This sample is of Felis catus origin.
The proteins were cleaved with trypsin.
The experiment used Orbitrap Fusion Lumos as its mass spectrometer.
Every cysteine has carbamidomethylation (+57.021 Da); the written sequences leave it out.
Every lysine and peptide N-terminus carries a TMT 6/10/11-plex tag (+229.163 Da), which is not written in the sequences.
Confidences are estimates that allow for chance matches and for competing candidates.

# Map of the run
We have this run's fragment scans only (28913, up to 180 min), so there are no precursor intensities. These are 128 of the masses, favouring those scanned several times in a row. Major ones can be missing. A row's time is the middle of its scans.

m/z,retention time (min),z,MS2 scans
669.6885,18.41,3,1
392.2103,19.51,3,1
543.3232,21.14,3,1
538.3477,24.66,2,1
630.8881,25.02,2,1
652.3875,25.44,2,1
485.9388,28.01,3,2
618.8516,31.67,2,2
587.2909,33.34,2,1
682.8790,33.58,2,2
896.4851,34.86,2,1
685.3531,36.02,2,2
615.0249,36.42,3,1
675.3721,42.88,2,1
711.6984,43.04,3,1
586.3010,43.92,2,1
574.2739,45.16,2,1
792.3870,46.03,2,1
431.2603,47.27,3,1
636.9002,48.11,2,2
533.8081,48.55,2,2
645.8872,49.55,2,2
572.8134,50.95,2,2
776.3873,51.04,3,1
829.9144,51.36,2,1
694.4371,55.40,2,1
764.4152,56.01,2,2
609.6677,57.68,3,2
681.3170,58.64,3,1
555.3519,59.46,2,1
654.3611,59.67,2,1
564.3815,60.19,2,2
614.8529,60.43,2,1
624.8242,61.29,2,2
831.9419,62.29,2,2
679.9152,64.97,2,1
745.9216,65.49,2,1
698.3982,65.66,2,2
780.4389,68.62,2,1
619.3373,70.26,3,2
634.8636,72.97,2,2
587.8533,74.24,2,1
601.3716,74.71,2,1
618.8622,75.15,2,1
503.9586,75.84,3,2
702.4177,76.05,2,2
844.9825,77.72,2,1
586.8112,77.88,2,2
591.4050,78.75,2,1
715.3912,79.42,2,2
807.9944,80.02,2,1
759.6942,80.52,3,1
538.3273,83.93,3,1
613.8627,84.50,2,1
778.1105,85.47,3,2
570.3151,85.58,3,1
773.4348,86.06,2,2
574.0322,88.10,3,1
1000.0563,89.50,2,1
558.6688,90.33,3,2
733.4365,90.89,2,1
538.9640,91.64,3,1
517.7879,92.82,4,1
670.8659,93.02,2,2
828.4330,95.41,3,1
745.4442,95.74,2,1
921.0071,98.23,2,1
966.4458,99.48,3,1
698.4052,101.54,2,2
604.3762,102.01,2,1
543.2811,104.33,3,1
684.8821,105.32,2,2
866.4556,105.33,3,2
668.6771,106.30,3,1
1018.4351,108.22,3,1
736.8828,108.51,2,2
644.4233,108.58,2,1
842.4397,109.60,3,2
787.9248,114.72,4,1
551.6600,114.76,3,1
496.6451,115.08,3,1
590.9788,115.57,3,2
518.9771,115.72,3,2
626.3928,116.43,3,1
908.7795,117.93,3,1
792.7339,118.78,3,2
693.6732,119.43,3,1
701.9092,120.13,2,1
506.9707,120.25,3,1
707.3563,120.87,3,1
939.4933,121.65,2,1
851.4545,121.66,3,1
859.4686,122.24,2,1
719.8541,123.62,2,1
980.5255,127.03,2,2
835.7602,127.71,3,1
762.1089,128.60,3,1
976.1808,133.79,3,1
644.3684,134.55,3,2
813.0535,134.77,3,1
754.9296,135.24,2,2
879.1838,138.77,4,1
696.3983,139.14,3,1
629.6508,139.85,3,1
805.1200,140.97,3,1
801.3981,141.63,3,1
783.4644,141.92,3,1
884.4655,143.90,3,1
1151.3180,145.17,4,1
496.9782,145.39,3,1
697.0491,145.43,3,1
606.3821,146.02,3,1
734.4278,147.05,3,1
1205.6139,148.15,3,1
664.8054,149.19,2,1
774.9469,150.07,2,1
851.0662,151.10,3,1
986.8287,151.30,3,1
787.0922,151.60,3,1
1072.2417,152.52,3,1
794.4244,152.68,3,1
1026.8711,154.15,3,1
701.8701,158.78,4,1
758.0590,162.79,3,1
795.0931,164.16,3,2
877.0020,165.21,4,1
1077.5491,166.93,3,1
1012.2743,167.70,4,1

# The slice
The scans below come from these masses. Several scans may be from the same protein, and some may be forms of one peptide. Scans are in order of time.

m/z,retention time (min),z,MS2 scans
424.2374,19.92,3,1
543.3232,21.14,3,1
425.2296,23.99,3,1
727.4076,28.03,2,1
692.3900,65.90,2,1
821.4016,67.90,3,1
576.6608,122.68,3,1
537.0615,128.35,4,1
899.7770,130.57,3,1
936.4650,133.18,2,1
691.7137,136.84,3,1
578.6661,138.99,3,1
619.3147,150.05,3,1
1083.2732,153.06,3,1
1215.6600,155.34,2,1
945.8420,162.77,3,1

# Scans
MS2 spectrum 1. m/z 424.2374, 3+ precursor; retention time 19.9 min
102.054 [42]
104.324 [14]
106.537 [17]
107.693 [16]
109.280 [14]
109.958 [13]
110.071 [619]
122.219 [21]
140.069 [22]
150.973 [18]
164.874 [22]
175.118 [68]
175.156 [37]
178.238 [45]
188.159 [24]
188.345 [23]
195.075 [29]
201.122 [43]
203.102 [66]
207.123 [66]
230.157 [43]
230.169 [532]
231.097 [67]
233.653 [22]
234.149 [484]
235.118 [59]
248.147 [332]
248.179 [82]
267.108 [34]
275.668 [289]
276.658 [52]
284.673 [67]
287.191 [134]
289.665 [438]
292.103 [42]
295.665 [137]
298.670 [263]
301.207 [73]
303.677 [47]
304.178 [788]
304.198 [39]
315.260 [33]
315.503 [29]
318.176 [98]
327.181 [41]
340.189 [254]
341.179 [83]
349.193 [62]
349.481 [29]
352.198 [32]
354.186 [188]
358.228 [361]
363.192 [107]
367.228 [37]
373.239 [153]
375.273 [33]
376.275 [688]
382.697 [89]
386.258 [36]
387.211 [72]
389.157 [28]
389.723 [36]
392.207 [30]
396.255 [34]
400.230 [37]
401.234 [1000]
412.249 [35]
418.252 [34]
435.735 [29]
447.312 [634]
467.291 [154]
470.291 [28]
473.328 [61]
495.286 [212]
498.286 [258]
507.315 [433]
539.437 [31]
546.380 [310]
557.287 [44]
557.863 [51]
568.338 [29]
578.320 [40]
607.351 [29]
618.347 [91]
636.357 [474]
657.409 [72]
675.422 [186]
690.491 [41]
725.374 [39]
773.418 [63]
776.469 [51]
Fragment assignments:
  102.054 imm(E)
  110.071 imm(H)
  230.169 tag ion
  287.191 b1
  318.176 b4^2+
  373.239 a2
  376.275 y1
  382.697 b5^2+
  387.211 y4^2+
  401.234 b2
  435.735 y5^2+
  470.291 a3
  498.286 b3
  507.315 y2
  618.347 y3-H2O
  636.357 y3
  773.418 y4
First choice: GNPHEMK
Assignment confidence: high
Protein: NADH dehydrogenase [ubiquinone] 1 alpha subcomplex subunit 10, mitochondrial (NDUFA10, A0ABI7X5N5)

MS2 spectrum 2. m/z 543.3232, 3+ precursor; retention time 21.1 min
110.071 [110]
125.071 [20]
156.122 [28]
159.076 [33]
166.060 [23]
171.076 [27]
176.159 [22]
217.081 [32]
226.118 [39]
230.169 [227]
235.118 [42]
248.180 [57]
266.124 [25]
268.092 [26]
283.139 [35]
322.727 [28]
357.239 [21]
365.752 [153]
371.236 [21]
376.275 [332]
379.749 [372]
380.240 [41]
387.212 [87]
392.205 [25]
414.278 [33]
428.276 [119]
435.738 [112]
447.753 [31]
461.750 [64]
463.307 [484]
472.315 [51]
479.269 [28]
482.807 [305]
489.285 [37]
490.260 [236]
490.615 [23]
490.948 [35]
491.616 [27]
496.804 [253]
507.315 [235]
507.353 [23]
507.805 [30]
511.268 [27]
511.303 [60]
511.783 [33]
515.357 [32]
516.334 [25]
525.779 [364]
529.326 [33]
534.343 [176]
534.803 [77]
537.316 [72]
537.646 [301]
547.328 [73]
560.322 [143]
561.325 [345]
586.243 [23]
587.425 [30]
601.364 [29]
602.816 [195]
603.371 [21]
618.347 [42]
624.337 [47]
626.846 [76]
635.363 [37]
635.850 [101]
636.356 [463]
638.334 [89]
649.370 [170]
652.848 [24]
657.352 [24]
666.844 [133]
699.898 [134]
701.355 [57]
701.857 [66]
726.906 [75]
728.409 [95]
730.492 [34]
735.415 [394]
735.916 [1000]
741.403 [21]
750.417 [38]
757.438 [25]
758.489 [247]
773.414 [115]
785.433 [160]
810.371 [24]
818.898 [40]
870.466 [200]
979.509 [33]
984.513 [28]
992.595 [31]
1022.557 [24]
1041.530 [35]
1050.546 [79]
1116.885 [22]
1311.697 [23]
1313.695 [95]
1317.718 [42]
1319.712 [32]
Compared with scan 1, the neutral mass is about 357.26 Da heavier. Shared peaks include scan 1's y1, y2, y3, y4, y4^2+ and y5^2+. Shifted by that mass, divided by the ion's charge: scan 1's b2 to 758.489 (b3 here), b4^2+ to 496.804 (b5^2+ here), b5^2+ to 561.325 (b6^2+ here).
Fragment assignments:
  110.071 imm(H)
  230.169 tag ion
  322.727 b2^2+
  371.236 b3-NH3^2+
  376.275 y1
  379.749 b3^2+
  387.212 y4^2+
  428.276 b4^2+
  435.738 y5^2+
  496.804 b5^2+
  507.315 y2
  537.316 precursor-H2O^3+
  537.646 precursor-NH3^3+
  561.325 b6^2+
  587.425 b1
  618.347 y3-H2O
  626.846 b7^2+
  636.356 y3
  730.492 a3
  758.489 b3
  773.414 y4
  870.466 y5
  984.513 y6
  992.595 b5
  1041.530 y7
First choice: KGNPHEMK
Assignment confidence: high
Protein: NADH dehydrogenase [ubiquinone] 1 alpha subcomplex subunit 10, mitochondrial (NDUFA10, A0ABI7X5N5)

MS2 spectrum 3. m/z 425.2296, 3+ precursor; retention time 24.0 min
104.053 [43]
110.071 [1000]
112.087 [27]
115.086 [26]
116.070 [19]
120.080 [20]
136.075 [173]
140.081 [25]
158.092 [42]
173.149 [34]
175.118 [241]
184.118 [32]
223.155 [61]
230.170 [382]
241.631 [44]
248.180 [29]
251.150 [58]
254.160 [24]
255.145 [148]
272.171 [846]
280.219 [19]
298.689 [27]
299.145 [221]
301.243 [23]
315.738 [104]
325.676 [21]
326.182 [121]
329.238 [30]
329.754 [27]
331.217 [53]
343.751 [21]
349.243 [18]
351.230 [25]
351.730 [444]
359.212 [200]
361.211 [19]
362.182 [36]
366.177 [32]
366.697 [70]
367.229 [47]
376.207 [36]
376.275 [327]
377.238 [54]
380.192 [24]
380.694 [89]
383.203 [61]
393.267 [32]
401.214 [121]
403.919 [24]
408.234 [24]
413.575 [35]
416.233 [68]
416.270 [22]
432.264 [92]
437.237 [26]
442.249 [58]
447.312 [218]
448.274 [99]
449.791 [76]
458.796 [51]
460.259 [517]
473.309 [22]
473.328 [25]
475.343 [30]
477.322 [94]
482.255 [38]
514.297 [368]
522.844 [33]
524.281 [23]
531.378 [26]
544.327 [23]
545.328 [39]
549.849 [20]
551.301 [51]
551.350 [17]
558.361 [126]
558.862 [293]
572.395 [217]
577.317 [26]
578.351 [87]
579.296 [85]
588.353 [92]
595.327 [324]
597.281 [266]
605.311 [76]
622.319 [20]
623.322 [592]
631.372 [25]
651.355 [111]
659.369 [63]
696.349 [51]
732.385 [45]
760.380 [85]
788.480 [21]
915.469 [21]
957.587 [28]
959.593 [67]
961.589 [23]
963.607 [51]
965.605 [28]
Fragment assignments:
  110.071 imm(H)
  112.087 imm(R-NH3)
  136.075 imm(Y)
  158.092 y1-NH3
  175.118 y1
  223.155 internal HI-CO
  230.170 tag ion
  251.150 internal HI
  254.160 y2-H2O
  255.145 y2-NH3
  272.171 y2
  326.182 y5^2+
  331.217 a1
  359.212 b1
  362.182 internal HIE-H2O
  380.192 internal HIE
  380.694 b4^2+
  383.203 y3-H2O
  401.214 y3
  432.264 a2
  437.237 b5^2+
  442.249 b2-H2O
  460.259 b2
  514.297 y4
  595.327 a3
  605.311 b3-H2O
  623.322 b3
  651.355 y5
  732.385 a4
  760.380 b4
  915.469 y7
First choice: ETYHIEPR
Assignment confidence: high
Protein: Peroxisomal bifunctional enzyme (EHHADH, A0ABI8A615)

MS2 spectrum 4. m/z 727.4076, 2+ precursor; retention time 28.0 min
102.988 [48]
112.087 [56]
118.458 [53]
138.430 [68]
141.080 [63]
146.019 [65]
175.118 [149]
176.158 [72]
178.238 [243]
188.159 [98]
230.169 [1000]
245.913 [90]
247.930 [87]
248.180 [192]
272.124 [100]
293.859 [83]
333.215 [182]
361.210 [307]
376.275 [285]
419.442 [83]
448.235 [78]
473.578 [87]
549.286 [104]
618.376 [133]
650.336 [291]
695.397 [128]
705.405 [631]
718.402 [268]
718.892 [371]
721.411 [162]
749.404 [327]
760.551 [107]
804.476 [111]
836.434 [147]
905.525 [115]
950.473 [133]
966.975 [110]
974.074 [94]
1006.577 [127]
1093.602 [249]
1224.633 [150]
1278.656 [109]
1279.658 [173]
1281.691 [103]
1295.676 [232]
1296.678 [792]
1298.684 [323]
Fragment assignments:
  230.169 tag ion
  333.215 a1
  361.210 b1
  376.275 y1
  549.286 b3
  618.376 y3
  650.336 b4
  705.405 y4
  718.402 precursor-H2O^2+
  718.892 precursor-NH3^2+
  721.411 a5
  749.404 b5
  804.476 y5
  836.434 b6
  905.525 y6
  950.473 b7
  1006.577 y7
  1093.602 y8
First choice: MSTTVSNQK
Assignment confidence: high
Protein: NADH-ubiquinone oxidoreductase chain 5 (MT-ND5, P48921)

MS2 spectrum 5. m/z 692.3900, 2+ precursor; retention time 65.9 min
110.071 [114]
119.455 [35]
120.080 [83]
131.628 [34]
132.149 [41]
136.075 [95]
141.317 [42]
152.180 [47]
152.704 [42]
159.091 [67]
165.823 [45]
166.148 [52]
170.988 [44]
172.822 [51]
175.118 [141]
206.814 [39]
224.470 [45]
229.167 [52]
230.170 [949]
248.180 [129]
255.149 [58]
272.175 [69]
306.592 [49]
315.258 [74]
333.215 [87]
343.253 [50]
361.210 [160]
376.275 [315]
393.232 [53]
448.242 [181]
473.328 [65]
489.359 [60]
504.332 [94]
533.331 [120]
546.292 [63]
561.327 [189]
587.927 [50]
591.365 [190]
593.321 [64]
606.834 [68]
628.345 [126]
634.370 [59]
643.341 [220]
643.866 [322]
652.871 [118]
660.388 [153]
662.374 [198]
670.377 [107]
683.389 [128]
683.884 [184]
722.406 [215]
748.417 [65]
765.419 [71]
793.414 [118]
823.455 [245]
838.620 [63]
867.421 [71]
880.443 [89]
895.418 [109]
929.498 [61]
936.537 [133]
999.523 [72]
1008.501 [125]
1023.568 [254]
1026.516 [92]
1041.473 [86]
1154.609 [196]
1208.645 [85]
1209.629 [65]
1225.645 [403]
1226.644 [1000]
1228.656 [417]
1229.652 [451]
Fragment assignments:
  230.170 tag ion
  333.215 a1
  361.210 b1
  376.275 y1
  448.242 b2
  504.332 y2
  533.331 a3
  561.327 b3
  591.365 y3
  662.374 b4
  683.389 precursor-H2O^2+
  683.884 precursor-H2O^2+ 13C
  722.406 y4
  765.419 a5
  793.414 b5
  823.455 y5
  880.443 b6
  936.537 y6
  1008.501 b7
  1023.568 y7
First choice: MSLTMSQK
Assignment confidence: high
Protein: NADH-ubiquinone oxidoreductase chain 5 (MT-ND5, P48921)

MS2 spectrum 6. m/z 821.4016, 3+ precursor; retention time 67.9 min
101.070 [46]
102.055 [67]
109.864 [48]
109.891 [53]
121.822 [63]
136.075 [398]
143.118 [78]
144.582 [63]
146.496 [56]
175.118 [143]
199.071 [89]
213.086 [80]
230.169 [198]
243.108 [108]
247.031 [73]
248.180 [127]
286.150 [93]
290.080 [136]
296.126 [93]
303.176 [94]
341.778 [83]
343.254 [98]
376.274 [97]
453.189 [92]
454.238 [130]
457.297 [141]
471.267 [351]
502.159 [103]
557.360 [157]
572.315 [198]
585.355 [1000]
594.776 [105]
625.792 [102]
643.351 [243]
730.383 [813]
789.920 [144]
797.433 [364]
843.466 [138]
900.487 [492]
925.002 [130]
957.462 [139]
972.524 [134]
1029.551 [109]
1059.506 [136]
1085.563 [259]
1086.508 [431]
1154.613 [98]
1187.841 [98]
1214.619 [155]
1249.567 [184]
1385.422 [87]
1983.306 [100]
Fragment assignments:
  101.070 imm(Q)
  102.055 imm(E)
  136.075 imm(Y)
  175.118 y1
  213.086 internal PD
  230.169 tag ion
  243.108 internal NQ
  286.150 y2-NH3
  290.080 internal CE
  303.176 y2
  343.254 b1
  454.238 y4-NH3
  457.297 b2
  471.267 y4
  502.159 internal PDCE
  557.360 a3
  572.315 y5
  585.355 b3
  643.351 y6
  730.383 y7
  797.433 b5
  843.466 y8
  900.487 y9
  957.462 b6
  1085.563 y12
  1086.508 b7
  1249.567 b8
First choice: LNQPDCEYGAGGAGISATPAQR
Assignment confidence: high
Protein: NLR family member X1 (NLRX1, A0ABI7XRU9)

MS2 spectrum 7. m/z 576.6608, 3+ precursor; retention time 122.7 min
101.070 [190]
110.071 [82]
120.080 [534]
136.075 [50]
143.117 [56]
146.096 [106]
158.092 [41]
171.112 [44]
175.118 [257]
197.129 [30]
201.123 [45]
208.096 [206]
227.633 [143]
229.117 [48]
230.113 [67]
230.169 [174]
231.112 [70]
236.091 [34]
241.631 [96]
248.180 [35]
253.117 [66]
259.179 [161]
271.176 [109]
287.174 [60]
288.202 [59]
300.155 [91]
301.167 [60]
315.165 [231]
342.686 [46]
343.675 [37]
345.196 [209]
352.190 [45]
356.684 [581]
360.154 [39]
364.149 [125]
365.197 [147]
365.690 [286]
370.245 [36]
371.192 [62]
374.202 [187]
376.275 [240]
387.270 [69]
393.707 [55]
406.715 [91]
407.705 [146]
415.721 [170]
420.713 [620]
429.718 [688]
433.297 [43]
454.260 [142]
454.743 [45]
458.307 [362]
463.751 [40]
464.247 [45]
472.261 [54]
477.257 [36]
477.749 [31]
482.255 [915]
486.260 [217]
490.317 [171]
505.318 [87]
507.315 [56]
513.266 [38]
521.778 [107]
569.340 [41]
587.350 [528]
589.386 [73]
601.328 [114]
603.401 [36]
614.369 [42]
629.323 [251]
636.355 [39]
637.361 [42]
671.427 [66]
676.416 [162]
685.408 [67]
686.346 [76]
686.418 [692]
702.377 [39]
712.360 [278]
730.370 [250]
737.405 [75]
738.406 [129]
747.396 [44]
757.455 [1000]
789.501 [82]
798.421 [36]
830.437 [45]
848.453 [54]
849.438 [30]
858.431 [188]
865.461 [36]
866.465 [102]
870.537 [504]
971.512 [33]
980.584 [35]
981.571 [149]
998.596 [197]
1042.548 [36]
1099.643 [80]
Fragment assignments:
  101.070 imm(Q)
  110.071 imm(H)
  120.080 imm(F)
  143.117 internal AV-CO
  158.092 y1-NH3
  171.112 internal AV
  175.118 y1
  201.123 internal VE-CO
  229.117 internal VE
  230.113 internal TQ
  230.169 tag ion
  241.631 b2^2+
  271.176 y2-NH3
  288.202 y2
  300.155 internal AVE
  315.165 b3^2+
  345.196 b1
  356.684 b4-H2O^2+
  365.690 b4^2+
  370.245 y3-NH3
  371.192 internal AVEA
  387.270 y3
  420.713 b5-H2O^2+
  429.718 b5^2+
  454.260 a2
  458.307 y4
  464.247 b2-H2O
  477.257 b6-H2O^2+
  477.749 b6-NH3^2+
  482.255 b2
  486.260 b6^2+
  513.266 b7-NH3^2+
  521.778 b7^2+
  569.340 y5-H2O
  587.350 y5
  601.328 a3
  629.323 b3
  686.418 y6
  702.377 a4
  712.360 b4-H2O
  730.370 b4
  757.455 y7
  830.437 a5
  858.431 b5
  870.537 y8
  971.512 b6
  980.584 y9-H2O
  981.571 y9-NH3
  998.596 y9
  1042.548 b7
  1099.643 y10
First choice: DHFTQLAVEAVLR
Assignment confidence: high
Protein: T-complex protein 1 subunit beta (CCT2, A0ABI7WXP9)

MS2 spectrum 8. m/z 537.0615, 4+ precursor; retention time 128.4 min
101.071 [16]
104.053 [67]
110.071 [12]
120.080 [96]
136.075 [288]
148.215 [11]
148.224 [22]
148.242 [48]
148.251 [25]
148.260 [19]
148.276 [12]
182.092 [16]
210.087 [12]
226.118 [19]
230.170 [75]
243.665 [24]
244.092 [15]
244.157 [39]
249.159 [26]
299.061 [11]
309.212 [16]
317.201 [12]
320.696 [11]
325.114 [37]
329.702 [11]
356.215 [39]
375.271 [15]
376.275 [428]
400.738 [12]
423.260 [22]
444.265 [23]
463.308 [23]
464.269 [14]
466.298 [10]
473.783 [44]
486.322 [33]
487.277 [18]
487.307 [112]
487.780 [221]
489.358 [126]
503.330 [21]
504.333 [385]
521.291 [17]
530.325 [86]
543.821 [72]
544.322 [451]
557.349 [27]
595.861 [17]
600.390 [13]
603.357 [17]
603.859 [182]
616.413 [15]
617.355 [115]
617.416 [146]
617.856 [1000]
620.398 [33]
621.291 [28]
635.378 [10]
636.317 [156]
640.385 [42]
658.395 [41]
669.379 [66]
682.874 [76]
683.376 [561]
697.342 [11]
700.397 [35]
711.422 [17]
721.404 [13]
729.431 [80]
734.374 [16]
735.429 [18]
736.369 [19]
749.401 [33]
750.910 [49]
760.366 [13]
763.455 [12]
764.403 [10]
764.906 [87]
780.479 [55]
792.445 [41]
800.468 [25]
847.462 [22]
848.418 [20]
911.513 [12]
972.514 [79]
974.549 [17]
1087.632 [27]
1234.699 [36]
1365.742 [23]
Fragment assignments:
  101.071 imm(Q)
  104.053 imm(M)
  120.080 imm(F)
  136.075 imm(Y)
  230.170 tag ion
  244.157 y2-NH3^2+
  309.212 y3^2+
  376.275 y1
  423.260 b3^2+
  486.322 y2-H2O
  487.307 y2-NH3
  487.780 b4^2+
  504.333 y2
  544.322 b5^2+
  600.390 y3-NH3
  617.416 y3
  617.856 b6^2+
  683.376 b7^2+
  763.455 y4-NH3
  764.906 b8^2+
  780.479 y4
  911.513 y5
  974.549 b4
  1087.632 b5
  1234.699 b6
  1365.742 b7
First choice: KEEELFMYLQK
Assignment confidence: high
Protein: Peroxisomal bifunctional enzyme (EHHADH, A0ABI8A615)

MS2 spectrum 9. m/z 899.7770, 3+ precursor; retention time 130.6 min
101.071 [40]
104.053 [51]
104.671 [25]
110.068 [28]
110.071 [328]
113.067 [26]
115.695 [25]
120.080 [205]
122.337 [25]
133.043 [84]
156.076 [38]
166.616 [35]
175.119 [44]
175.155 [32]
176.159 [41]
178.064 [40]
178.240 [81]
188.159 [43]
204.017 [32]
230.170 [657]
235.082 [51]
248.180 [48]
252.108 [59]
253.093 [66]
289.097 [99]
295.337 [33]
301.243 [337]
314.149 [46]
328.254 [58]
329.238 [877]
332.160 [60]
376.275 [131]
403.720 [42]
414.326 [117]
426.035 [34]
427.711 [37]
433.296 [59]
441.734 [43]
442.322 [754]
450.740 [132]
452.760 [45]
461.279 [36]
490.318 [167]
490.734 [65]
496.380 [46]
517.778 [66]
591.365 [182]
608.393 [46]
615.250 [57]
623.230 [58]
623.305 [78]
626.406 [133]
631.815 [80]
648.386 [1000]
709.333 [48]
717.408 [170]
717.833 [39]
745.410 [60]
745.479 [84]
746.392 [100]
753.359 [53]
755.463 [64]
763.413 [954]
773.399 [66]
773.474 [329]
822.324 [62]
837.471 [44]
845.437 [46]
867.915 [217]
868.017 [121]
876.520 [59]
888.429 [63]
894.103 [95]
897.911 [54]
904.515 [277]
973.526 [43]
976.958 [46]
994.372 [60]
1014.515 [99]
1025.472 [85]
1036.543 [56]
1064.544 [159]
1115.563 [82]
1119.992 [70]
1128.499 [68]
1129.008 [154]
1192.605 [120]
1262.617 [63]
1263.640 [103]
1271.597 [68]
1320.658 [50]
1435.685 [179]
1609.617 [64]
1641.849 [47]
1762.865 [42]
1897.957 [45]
Fragment assignments: -
First choice: none found

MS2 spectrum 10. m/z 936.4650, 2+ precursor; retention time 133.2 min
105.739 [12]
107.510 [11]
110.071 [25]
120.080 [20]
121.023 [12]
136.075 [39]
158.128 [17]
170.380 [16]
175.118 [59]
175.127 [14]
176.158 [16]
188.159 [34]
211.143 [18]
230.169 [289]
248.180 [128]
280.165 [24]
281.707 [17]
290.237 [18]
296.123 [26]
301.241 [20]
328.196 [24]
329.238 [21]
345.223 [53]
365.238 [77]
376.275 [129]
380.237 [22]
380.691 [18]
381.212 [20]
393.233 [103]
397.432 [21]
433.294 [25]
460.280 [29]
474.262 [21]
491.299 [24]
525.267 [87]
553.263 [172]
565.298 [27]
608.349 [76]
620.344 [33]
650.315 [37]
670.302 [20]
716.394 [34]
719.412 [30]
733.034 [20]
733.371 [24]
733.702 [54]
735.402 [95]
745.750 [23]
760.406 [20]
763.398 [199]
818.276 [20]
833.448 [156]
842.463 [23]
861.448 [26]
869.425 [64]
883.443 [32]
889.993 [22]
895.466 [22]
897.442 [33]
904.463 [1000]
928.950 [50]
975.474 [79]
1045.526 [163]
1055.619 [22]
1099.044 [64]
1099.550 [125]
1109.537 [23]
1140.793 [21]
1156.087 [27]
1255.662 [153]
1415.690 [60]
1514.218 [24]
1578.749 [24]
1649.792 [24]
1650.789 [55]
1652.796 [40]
Fragment assignments:
  136.075 imm(Y)
  175.118 y1
  230.169 tag ion
  328.196 y3-NH3
  345.223 y3
  365.238 a1
  393.233 b1
  474.262 y4
  525.267 a2
  553.263 b2
  650.315 b3
  735.402 a4
  763.398 b4
  833.448 y7-CH4SO
  897.442 y7
  904.463 precursor-CH4SO^2+
  975.474 b6
  1045.526 y9-CH4SO
  1109.537 y9
  1255.662 y11-CH4SO
  1415.690 y12-CH4SO
First choice: YCPIPDM[Oxidation]LYELGR
Assignment confidence: high
Protein: Peroxisomal bifunctional enzyme (EHHADH, A0ABI8A615)

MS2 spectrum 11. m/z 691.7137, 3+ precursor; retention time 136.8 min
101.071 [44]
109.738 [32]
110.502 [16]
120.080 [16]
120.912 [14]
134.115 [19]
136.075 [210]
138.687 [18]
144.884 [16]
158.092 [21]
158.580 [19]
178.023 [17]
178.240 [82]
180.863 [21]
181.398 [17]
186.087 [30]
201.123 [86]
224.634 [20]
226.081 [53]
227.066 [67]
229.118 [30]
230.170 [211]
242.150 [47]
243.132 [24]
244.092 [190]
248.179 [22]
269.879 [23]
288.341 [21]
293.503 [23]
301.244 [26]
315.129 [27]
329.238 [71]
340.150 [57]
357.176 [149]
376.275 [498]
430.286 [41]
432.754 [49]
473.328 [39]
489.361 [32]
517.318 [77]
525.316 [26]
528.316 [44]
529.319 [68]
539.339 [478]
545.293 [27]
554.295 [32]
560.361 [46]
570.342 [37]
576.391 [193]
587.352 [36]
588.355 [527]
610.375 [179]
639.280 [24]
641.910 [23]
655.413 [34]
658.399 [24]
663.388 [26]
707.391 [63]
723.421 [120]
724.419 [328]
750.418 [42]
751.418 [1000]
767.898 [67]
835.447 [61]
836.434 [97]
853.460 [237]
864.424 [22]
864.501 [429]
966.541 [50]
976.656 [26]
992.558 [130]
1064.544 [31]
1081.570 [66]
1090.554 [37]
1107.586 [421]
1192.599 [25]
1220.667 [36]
Fragment assignments:
  101.071 imm(Q)
  136.075 imm(Y)
  158.092 internal NA-CO
  186.087 internal NA
  201.123 internal DI-CO
  229.118 internal DI
  230.170 tag ion
  242.150 internal LQ
  243.132 internal IE
  244.092 internal QD
  301.244 a1
  315.129 internal ENA
  329.238 b1
  357.176 internal LQD
  376.275 y1
  430.286 b2
  517.318 b3
  539.339 y2
  560.361 a4
  570.342 b4-H2O
  588.355 b4
  610.375 y3
  707.391 y4-NH3
  723.421 a5
  724.419 y4
  751.418 b5
  835.447 y5-H2O
  836.434 y5-NH3
  853.460 y5
  864.501 b6
  966.541 y6
  992.558 b7
  1064.544 y7-NH3
  1081.570 y7
  1090.554 b8-NH3
  1107.586 b8
  1192.599 y8-NH3
  1220.667 b9
First choice: VTSAYLQDIENAYK
Assignment confidence: high
Protein: NADH dehydrogenase [ubiquinone] 1 alpha subcomplex subunit 10, mitochondrial (NDUFA10, A0ABI7X5N5)

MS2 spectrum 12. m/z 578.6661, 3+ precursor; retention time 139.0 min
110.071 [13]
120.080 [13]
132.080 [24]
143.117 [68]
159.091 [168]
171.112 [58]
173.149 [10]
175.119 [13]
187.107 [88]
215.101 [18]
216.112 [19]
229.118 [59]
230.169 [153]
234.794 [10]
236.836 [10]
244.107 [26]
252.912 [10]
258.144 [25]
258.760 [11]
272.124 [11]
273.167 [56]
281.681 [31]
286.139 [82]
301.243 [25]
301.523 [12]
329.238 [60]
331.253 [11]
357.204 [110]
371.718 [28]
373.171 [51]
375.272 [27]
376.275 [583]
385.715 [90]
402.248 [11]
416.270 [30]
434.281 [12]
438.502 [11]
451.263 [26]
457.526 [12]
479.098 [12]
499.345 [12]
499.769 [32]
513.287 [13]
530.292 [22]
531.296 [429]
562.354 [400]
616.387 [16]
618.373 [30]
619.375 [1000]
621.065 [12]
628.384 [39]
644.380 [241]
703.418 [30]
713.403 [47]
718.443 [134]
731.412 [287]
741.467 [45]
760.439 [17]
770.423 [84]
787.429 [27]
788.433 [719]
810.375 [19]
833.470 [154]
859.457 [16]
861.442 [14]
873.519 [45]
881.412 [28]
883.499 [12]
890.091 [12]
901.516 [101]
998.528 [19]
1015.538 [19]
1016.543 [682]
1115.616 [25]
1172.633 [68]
Fragment assignments:
  143.117 internal GL-CO
  159.091 imm(W)
  171.112 internal GL
  187.107 internal DV-CO
  215.101 internal DV
  216.112 internal GW-CO
  229.118 internal DL
  230.169 tag ion
  244.107 internal GW
  258.144 internal LSG
  272.124 internal DVG
  273.167 y2-NH3^2+
  281.681 y2^2+
  286.139 internal GLD
  301.243 a1
  329.238 b1
  373.171 internal DLSG
  376.275 y1
  416.270 b2
  513.287 b3-H2O
  531.296 b3
  562.354 y2
  616.387 a4
  619.375 y3
  644.380 b4
  703.418 a5
  713.403 b5-H2O
  718.443 y4
  731.412 b5
  760.439 a6
  770.423 b6-H2O
  788.433 b6
  833.470 y5
  873.519 a7
  883.499 b7-H2O
  901.516 b7
  998.528 b8-H2O
  1016.543 b8
  1115.616 b9
  1172.633 b10
First choice: VSDLSGLDVGWK
Assignment confidence: high
Protein: Peroxisomal bifunctional enzyme (EHHADH, A0ABI8A615)

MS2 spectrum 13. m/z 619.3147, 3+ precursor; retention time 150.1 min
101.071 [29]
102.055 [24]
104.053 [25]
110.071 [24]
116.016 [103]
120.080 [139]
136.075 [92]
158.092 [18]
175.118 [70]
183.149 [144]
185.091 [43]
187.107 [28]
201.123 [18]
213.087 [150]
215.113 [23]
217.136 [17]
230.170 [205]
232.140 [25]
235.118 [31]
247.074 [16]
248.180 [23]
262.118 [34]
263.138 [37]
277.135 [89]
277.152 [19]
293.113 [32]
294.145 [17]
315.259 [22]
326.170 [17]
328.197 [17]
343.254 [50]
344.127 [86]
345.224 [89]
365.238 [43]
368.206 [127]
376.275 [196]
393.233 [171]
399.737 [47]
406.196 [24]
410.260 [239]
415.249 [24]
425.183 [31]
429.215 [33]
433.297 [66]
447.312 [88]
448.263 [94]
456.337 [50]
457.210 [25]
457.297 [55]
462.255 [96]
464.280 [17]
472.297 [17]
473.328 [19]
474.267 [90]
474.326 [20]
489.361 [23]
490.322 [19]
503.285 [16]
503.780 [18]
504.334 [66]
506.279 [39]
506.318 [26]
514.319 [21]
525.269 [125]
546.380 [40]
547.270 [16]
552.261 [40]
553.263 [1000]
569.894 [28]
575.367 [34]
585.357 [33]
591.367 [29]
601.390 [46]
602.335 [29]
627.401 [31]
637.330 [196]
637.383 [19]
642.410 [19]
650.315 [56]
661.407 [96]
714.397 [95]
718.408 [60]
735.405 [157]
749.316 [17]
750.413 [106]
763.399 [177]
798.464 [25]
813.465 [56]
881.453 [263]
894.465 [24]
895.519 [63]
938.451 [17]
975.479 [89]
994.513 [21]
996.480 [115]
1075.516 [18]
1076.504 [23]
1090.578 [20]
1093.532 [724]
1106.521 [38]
Against scan 10, this peptide measures about 15.99 Da lighter. The peaks in common include scan 10's b1, b2, b3, b4, b6, y1, y3 and y4. Moved by the same mass: that scan's y7 to 881.453, y9 to 1093.532.
Fragment assignments:
  102.055 imm(E)
  104.053 imm(M)
  136.075 imm(Y)
  158.092 y1-NH3
  175.118 y1
  185.091 internal PD-CO
  213.087 internal PD
  215.113 y2-NH3
  230.170 tag ion
  232.140 y2
  247.074 internal DM
  277.152 internal LY
  293.113 internal YE
  326.170 internal IPD
  328.197 y3-NH3
  344.127 internal PDM
  345.224 y3
  365.238 a1
  393.233 b1
  406.196 internal LYE
  457.210 internal IPDM
  474.267 y4
  525.269 a2
  547.270 y9^2+
  553.263 b2
  637.330 y5
  650.315 b3
  735.405 a4
  749.316 internal PDMLYE
  750.413 y6
  763.399 b4
  881.453 y7
  975.479 b6
  996.480 y8
  1075.516 y9-H2O
  1076.504 y9-NH3
  1093.532 y9
  1106.521 b7
First choice: YCPIPDMLYELGR
Assignment confidence: high
Protein: Peroxisomal bifunctional enzyme (EHHADH, A0ABI8A615)

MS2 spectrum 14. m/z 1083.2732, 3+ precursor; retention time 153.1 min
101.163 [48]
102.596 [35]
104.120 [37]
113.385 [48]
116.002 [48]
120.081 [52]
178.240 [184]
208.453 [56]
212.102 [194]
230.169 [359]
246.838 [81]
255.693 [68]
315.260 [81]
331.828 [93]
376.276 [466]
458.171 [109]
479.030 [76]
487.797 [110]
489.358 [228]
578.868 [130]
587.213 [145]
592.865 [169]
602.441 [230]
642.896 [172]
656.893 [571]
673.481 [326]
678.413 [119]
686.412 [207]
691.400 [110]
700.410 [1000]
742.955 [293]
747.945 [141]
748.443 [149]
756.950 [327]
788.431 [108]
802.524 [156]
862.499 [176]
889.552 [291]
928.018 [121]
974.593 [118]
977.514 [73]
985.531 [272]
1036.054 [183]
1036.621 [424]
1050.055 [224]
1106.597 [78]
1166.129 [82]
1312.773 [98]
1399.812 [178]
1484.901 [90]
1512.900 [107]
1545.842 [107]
Fragment assignments:
  120.081 imm(F)
  212.102 internal PN
  230.169 tag ion
  315.260 a1
  376.276 y1
  458.171 internal PNMD
  487.797 b4^2+
  489.358 y2
  587.213 internal PNMDE
  592.865 b6^2+
  602.441 y3
  656.893 b7^2+
  673.481 y4
  691.400 b8-H2O^2+
  700.410 b8^2+
  747.945 b9-H2O^2+
  748.443 b9-NH3^2+
  756.950 b9^2+
  802.524 y5
  862.499 b11^2+
  889.552 y6
  928.018 b12^2+
  974.593 b4
  985.531 b13^2+
  1036.621 y7
  1050.055 b14^2+
  1106.597 b15^2+
  1312.773 b7
  1399.812 b8
  1484.901 a9
  1512.900 b9
First choice: LCNKPIQSLPNMDEIFSEALLK
Assignment confidence: high
Protein: Peroxisomal bifunctional enzyme (EHHADH, A0ABI8A615)

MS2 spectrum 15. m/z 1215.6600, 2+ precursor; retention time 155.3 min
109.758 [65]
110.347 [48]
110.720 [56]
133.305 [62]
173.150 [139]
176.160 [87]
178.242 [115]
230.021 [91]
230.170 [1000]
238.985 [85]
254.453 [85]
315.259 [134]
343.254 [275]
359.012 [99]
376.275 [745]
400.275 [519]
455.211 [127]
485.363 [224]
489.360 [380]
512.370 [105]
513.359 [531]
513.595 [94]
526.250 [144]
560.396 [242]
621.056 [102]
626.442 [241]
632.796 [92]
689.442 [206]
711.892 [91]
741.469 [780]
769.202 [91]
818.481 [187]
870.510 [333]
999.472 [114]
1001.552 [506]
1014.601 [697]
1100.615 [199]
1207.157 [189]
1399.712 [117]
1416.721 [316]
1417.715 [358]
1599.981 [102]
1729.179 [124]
Fragment assignments:
  230.170 tag ion
  315.259 a1
  343.254 b1
  376.275 y1
  400.275 b2
  455.211 internal PVEE
  485.363 a3
  489.360 y2
  513.359 b3
  526.250 internal PVEEA
  560.396 y3
  626.442 b4
  689.442 y4
  741.469 b5
  818.481 y5
  870.510 b6
  1001.552 b7
  1014.601 y7
  1100.615 b8
  1207.157 precursor-NH3^2+
  1416.721 b11
  1417.715 b11 13C
First choice: LGILDEMVNSDPVEEAIK
Assignment confidence: high
Protein: Peroxisomal bifunctional enzyme (EHHADH, A0ABI8A615)

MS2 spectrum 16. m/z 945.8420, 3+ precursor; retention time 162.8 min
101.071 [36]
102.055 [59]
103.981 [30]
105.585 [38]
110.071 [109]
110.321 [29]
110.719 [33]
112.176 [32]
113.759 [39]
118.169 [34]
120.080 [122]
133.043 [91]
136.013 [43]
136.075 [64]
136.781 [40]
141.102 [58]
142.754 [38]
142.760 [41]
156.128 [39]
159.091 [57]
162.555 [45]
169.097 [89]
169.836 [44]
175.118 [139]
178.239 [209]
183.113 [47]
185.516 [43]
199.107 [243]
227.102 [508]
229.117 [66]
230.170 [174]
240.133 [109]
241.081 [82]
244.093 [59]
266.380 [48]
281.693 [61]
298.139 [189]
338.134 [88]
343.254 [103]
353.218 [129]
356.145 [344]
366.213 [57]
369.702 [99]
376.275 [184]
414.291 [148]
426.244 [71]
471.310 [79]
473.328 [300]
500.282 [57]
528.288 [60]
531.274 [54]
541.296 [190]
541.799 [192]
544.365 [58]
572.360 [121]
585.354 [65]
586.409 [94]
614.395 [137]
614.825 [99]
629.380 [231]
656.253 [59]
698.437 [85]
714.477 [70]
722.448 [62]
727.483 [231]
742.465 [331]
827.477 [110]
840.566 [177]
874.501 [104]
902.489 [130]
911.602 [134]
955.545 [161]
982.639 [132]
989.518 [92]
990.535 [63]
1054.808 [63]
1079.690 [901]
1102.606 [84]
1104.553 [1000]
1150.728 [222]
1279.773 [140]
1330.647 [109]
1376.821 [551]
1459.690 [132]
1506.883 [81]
Fragment assignments:
  102.055 imm(E)
  133.043 imm(C(cam))
  141.102 internal AP-CO
  169.097 internal AP
  175.118 y1
  199.107 internal PE-CO
  227.102 internal PE
  230.170 tag ion
  240.133 internal APA
  298.139 internal PEA
  338.134 internal PEE-H2O
  343.254 b1
  353.218 internal PAAI
  356.145 internal PEE
  414.291 b2
  471.310 b3
  544.365 a4
  572.360 b4
  614.395 y5
  629.380 b5
  727.483 y6
  742.465 b6
  840.566 y7
  874.501 a7
  902.489 b7
  911.602 y8
  982.639 y9
  989.518 b8
  1079.690 y10
  1104.553 b9
  1150.728 y11
  1279.773 y12
  1330.647 b11
  1376.821 y13
  1459.690 b12
First choice: LAGTGLCSDPEEPEAPAAIIVNLLR
Assignment confidence: high
Protein: NLR family member X1 (NLRX1, A0ABI7XRU9)

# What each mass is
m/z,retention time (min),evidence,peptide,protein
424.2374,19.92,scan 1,GNPHEMK,NDUFA10
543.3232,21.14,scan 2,KGNPHEMK,NDUFA10
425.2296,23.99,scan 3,ETYHIEPR,EHHADH
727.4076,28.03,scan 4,MSTTVSNQK,MT-ND5
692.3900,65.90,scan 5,MSLTMSQK,MT-ND5
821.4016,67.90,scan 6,LNQPDCEYGAGGAGISATPAQR,NLRX1
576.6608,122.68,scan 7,DHFTQLAVEAVLR,CCT2
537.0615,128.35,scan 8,KEEELFMYLQK,EHHADH
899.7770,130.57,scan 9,not assigned,-
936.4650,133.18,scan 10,YCPIPDM[Oxidation]LYELGR,EHHADH
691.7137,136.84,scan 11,VTSAYLQDIENAYK,NDUFA10
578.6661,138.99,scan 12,VSDLSGLDVGWK,EHHADH
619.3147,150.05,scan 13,YCPIPDMLYELGR,EHHADH
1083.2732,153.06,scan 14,LCNKPIQSLPNMDEIFSEALLK,EHHADH
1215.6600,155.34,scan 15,LGILDEMVNSDPVEEAIK,EHHADH
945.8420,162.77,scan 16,LAGTGLCSDPEEPEAPAAIIVNLLR,NLRX1

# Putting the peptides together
- Scans 1, 2 and 11: 3 peptides of NADH dehydrogenase [ubiquinone] 1 alpha subcomplex subunit 10, mitochondrial (NDUFA10, A0ABI7X5N5). These scans cover residues 221-242 of its 455 residues.
- Scans 3, 8, 10, 12, 13, 14 and 15: 6 peptides of Peroxisomal bifunctional enzyme (EHHADH, A0ABI8A615). These scans cover residues 249-266, 281-302, 334-344, 604-615, 641-653 and 688-695 of its 806 residues.
- Scans 4 and 5: 2 peptides of NADH-ubiquinone oxidoreductase chain 5 (MT-ND5, P48921). These scans cover residues 540-547 and 573-581 of its 606 residues.
- Scans 6 and 16: 2 peptides of NLR family member X1 (NLRX1, A0ABI7XRU9). These scans cover residues 434-458 and 507-528 of its 1156 residues.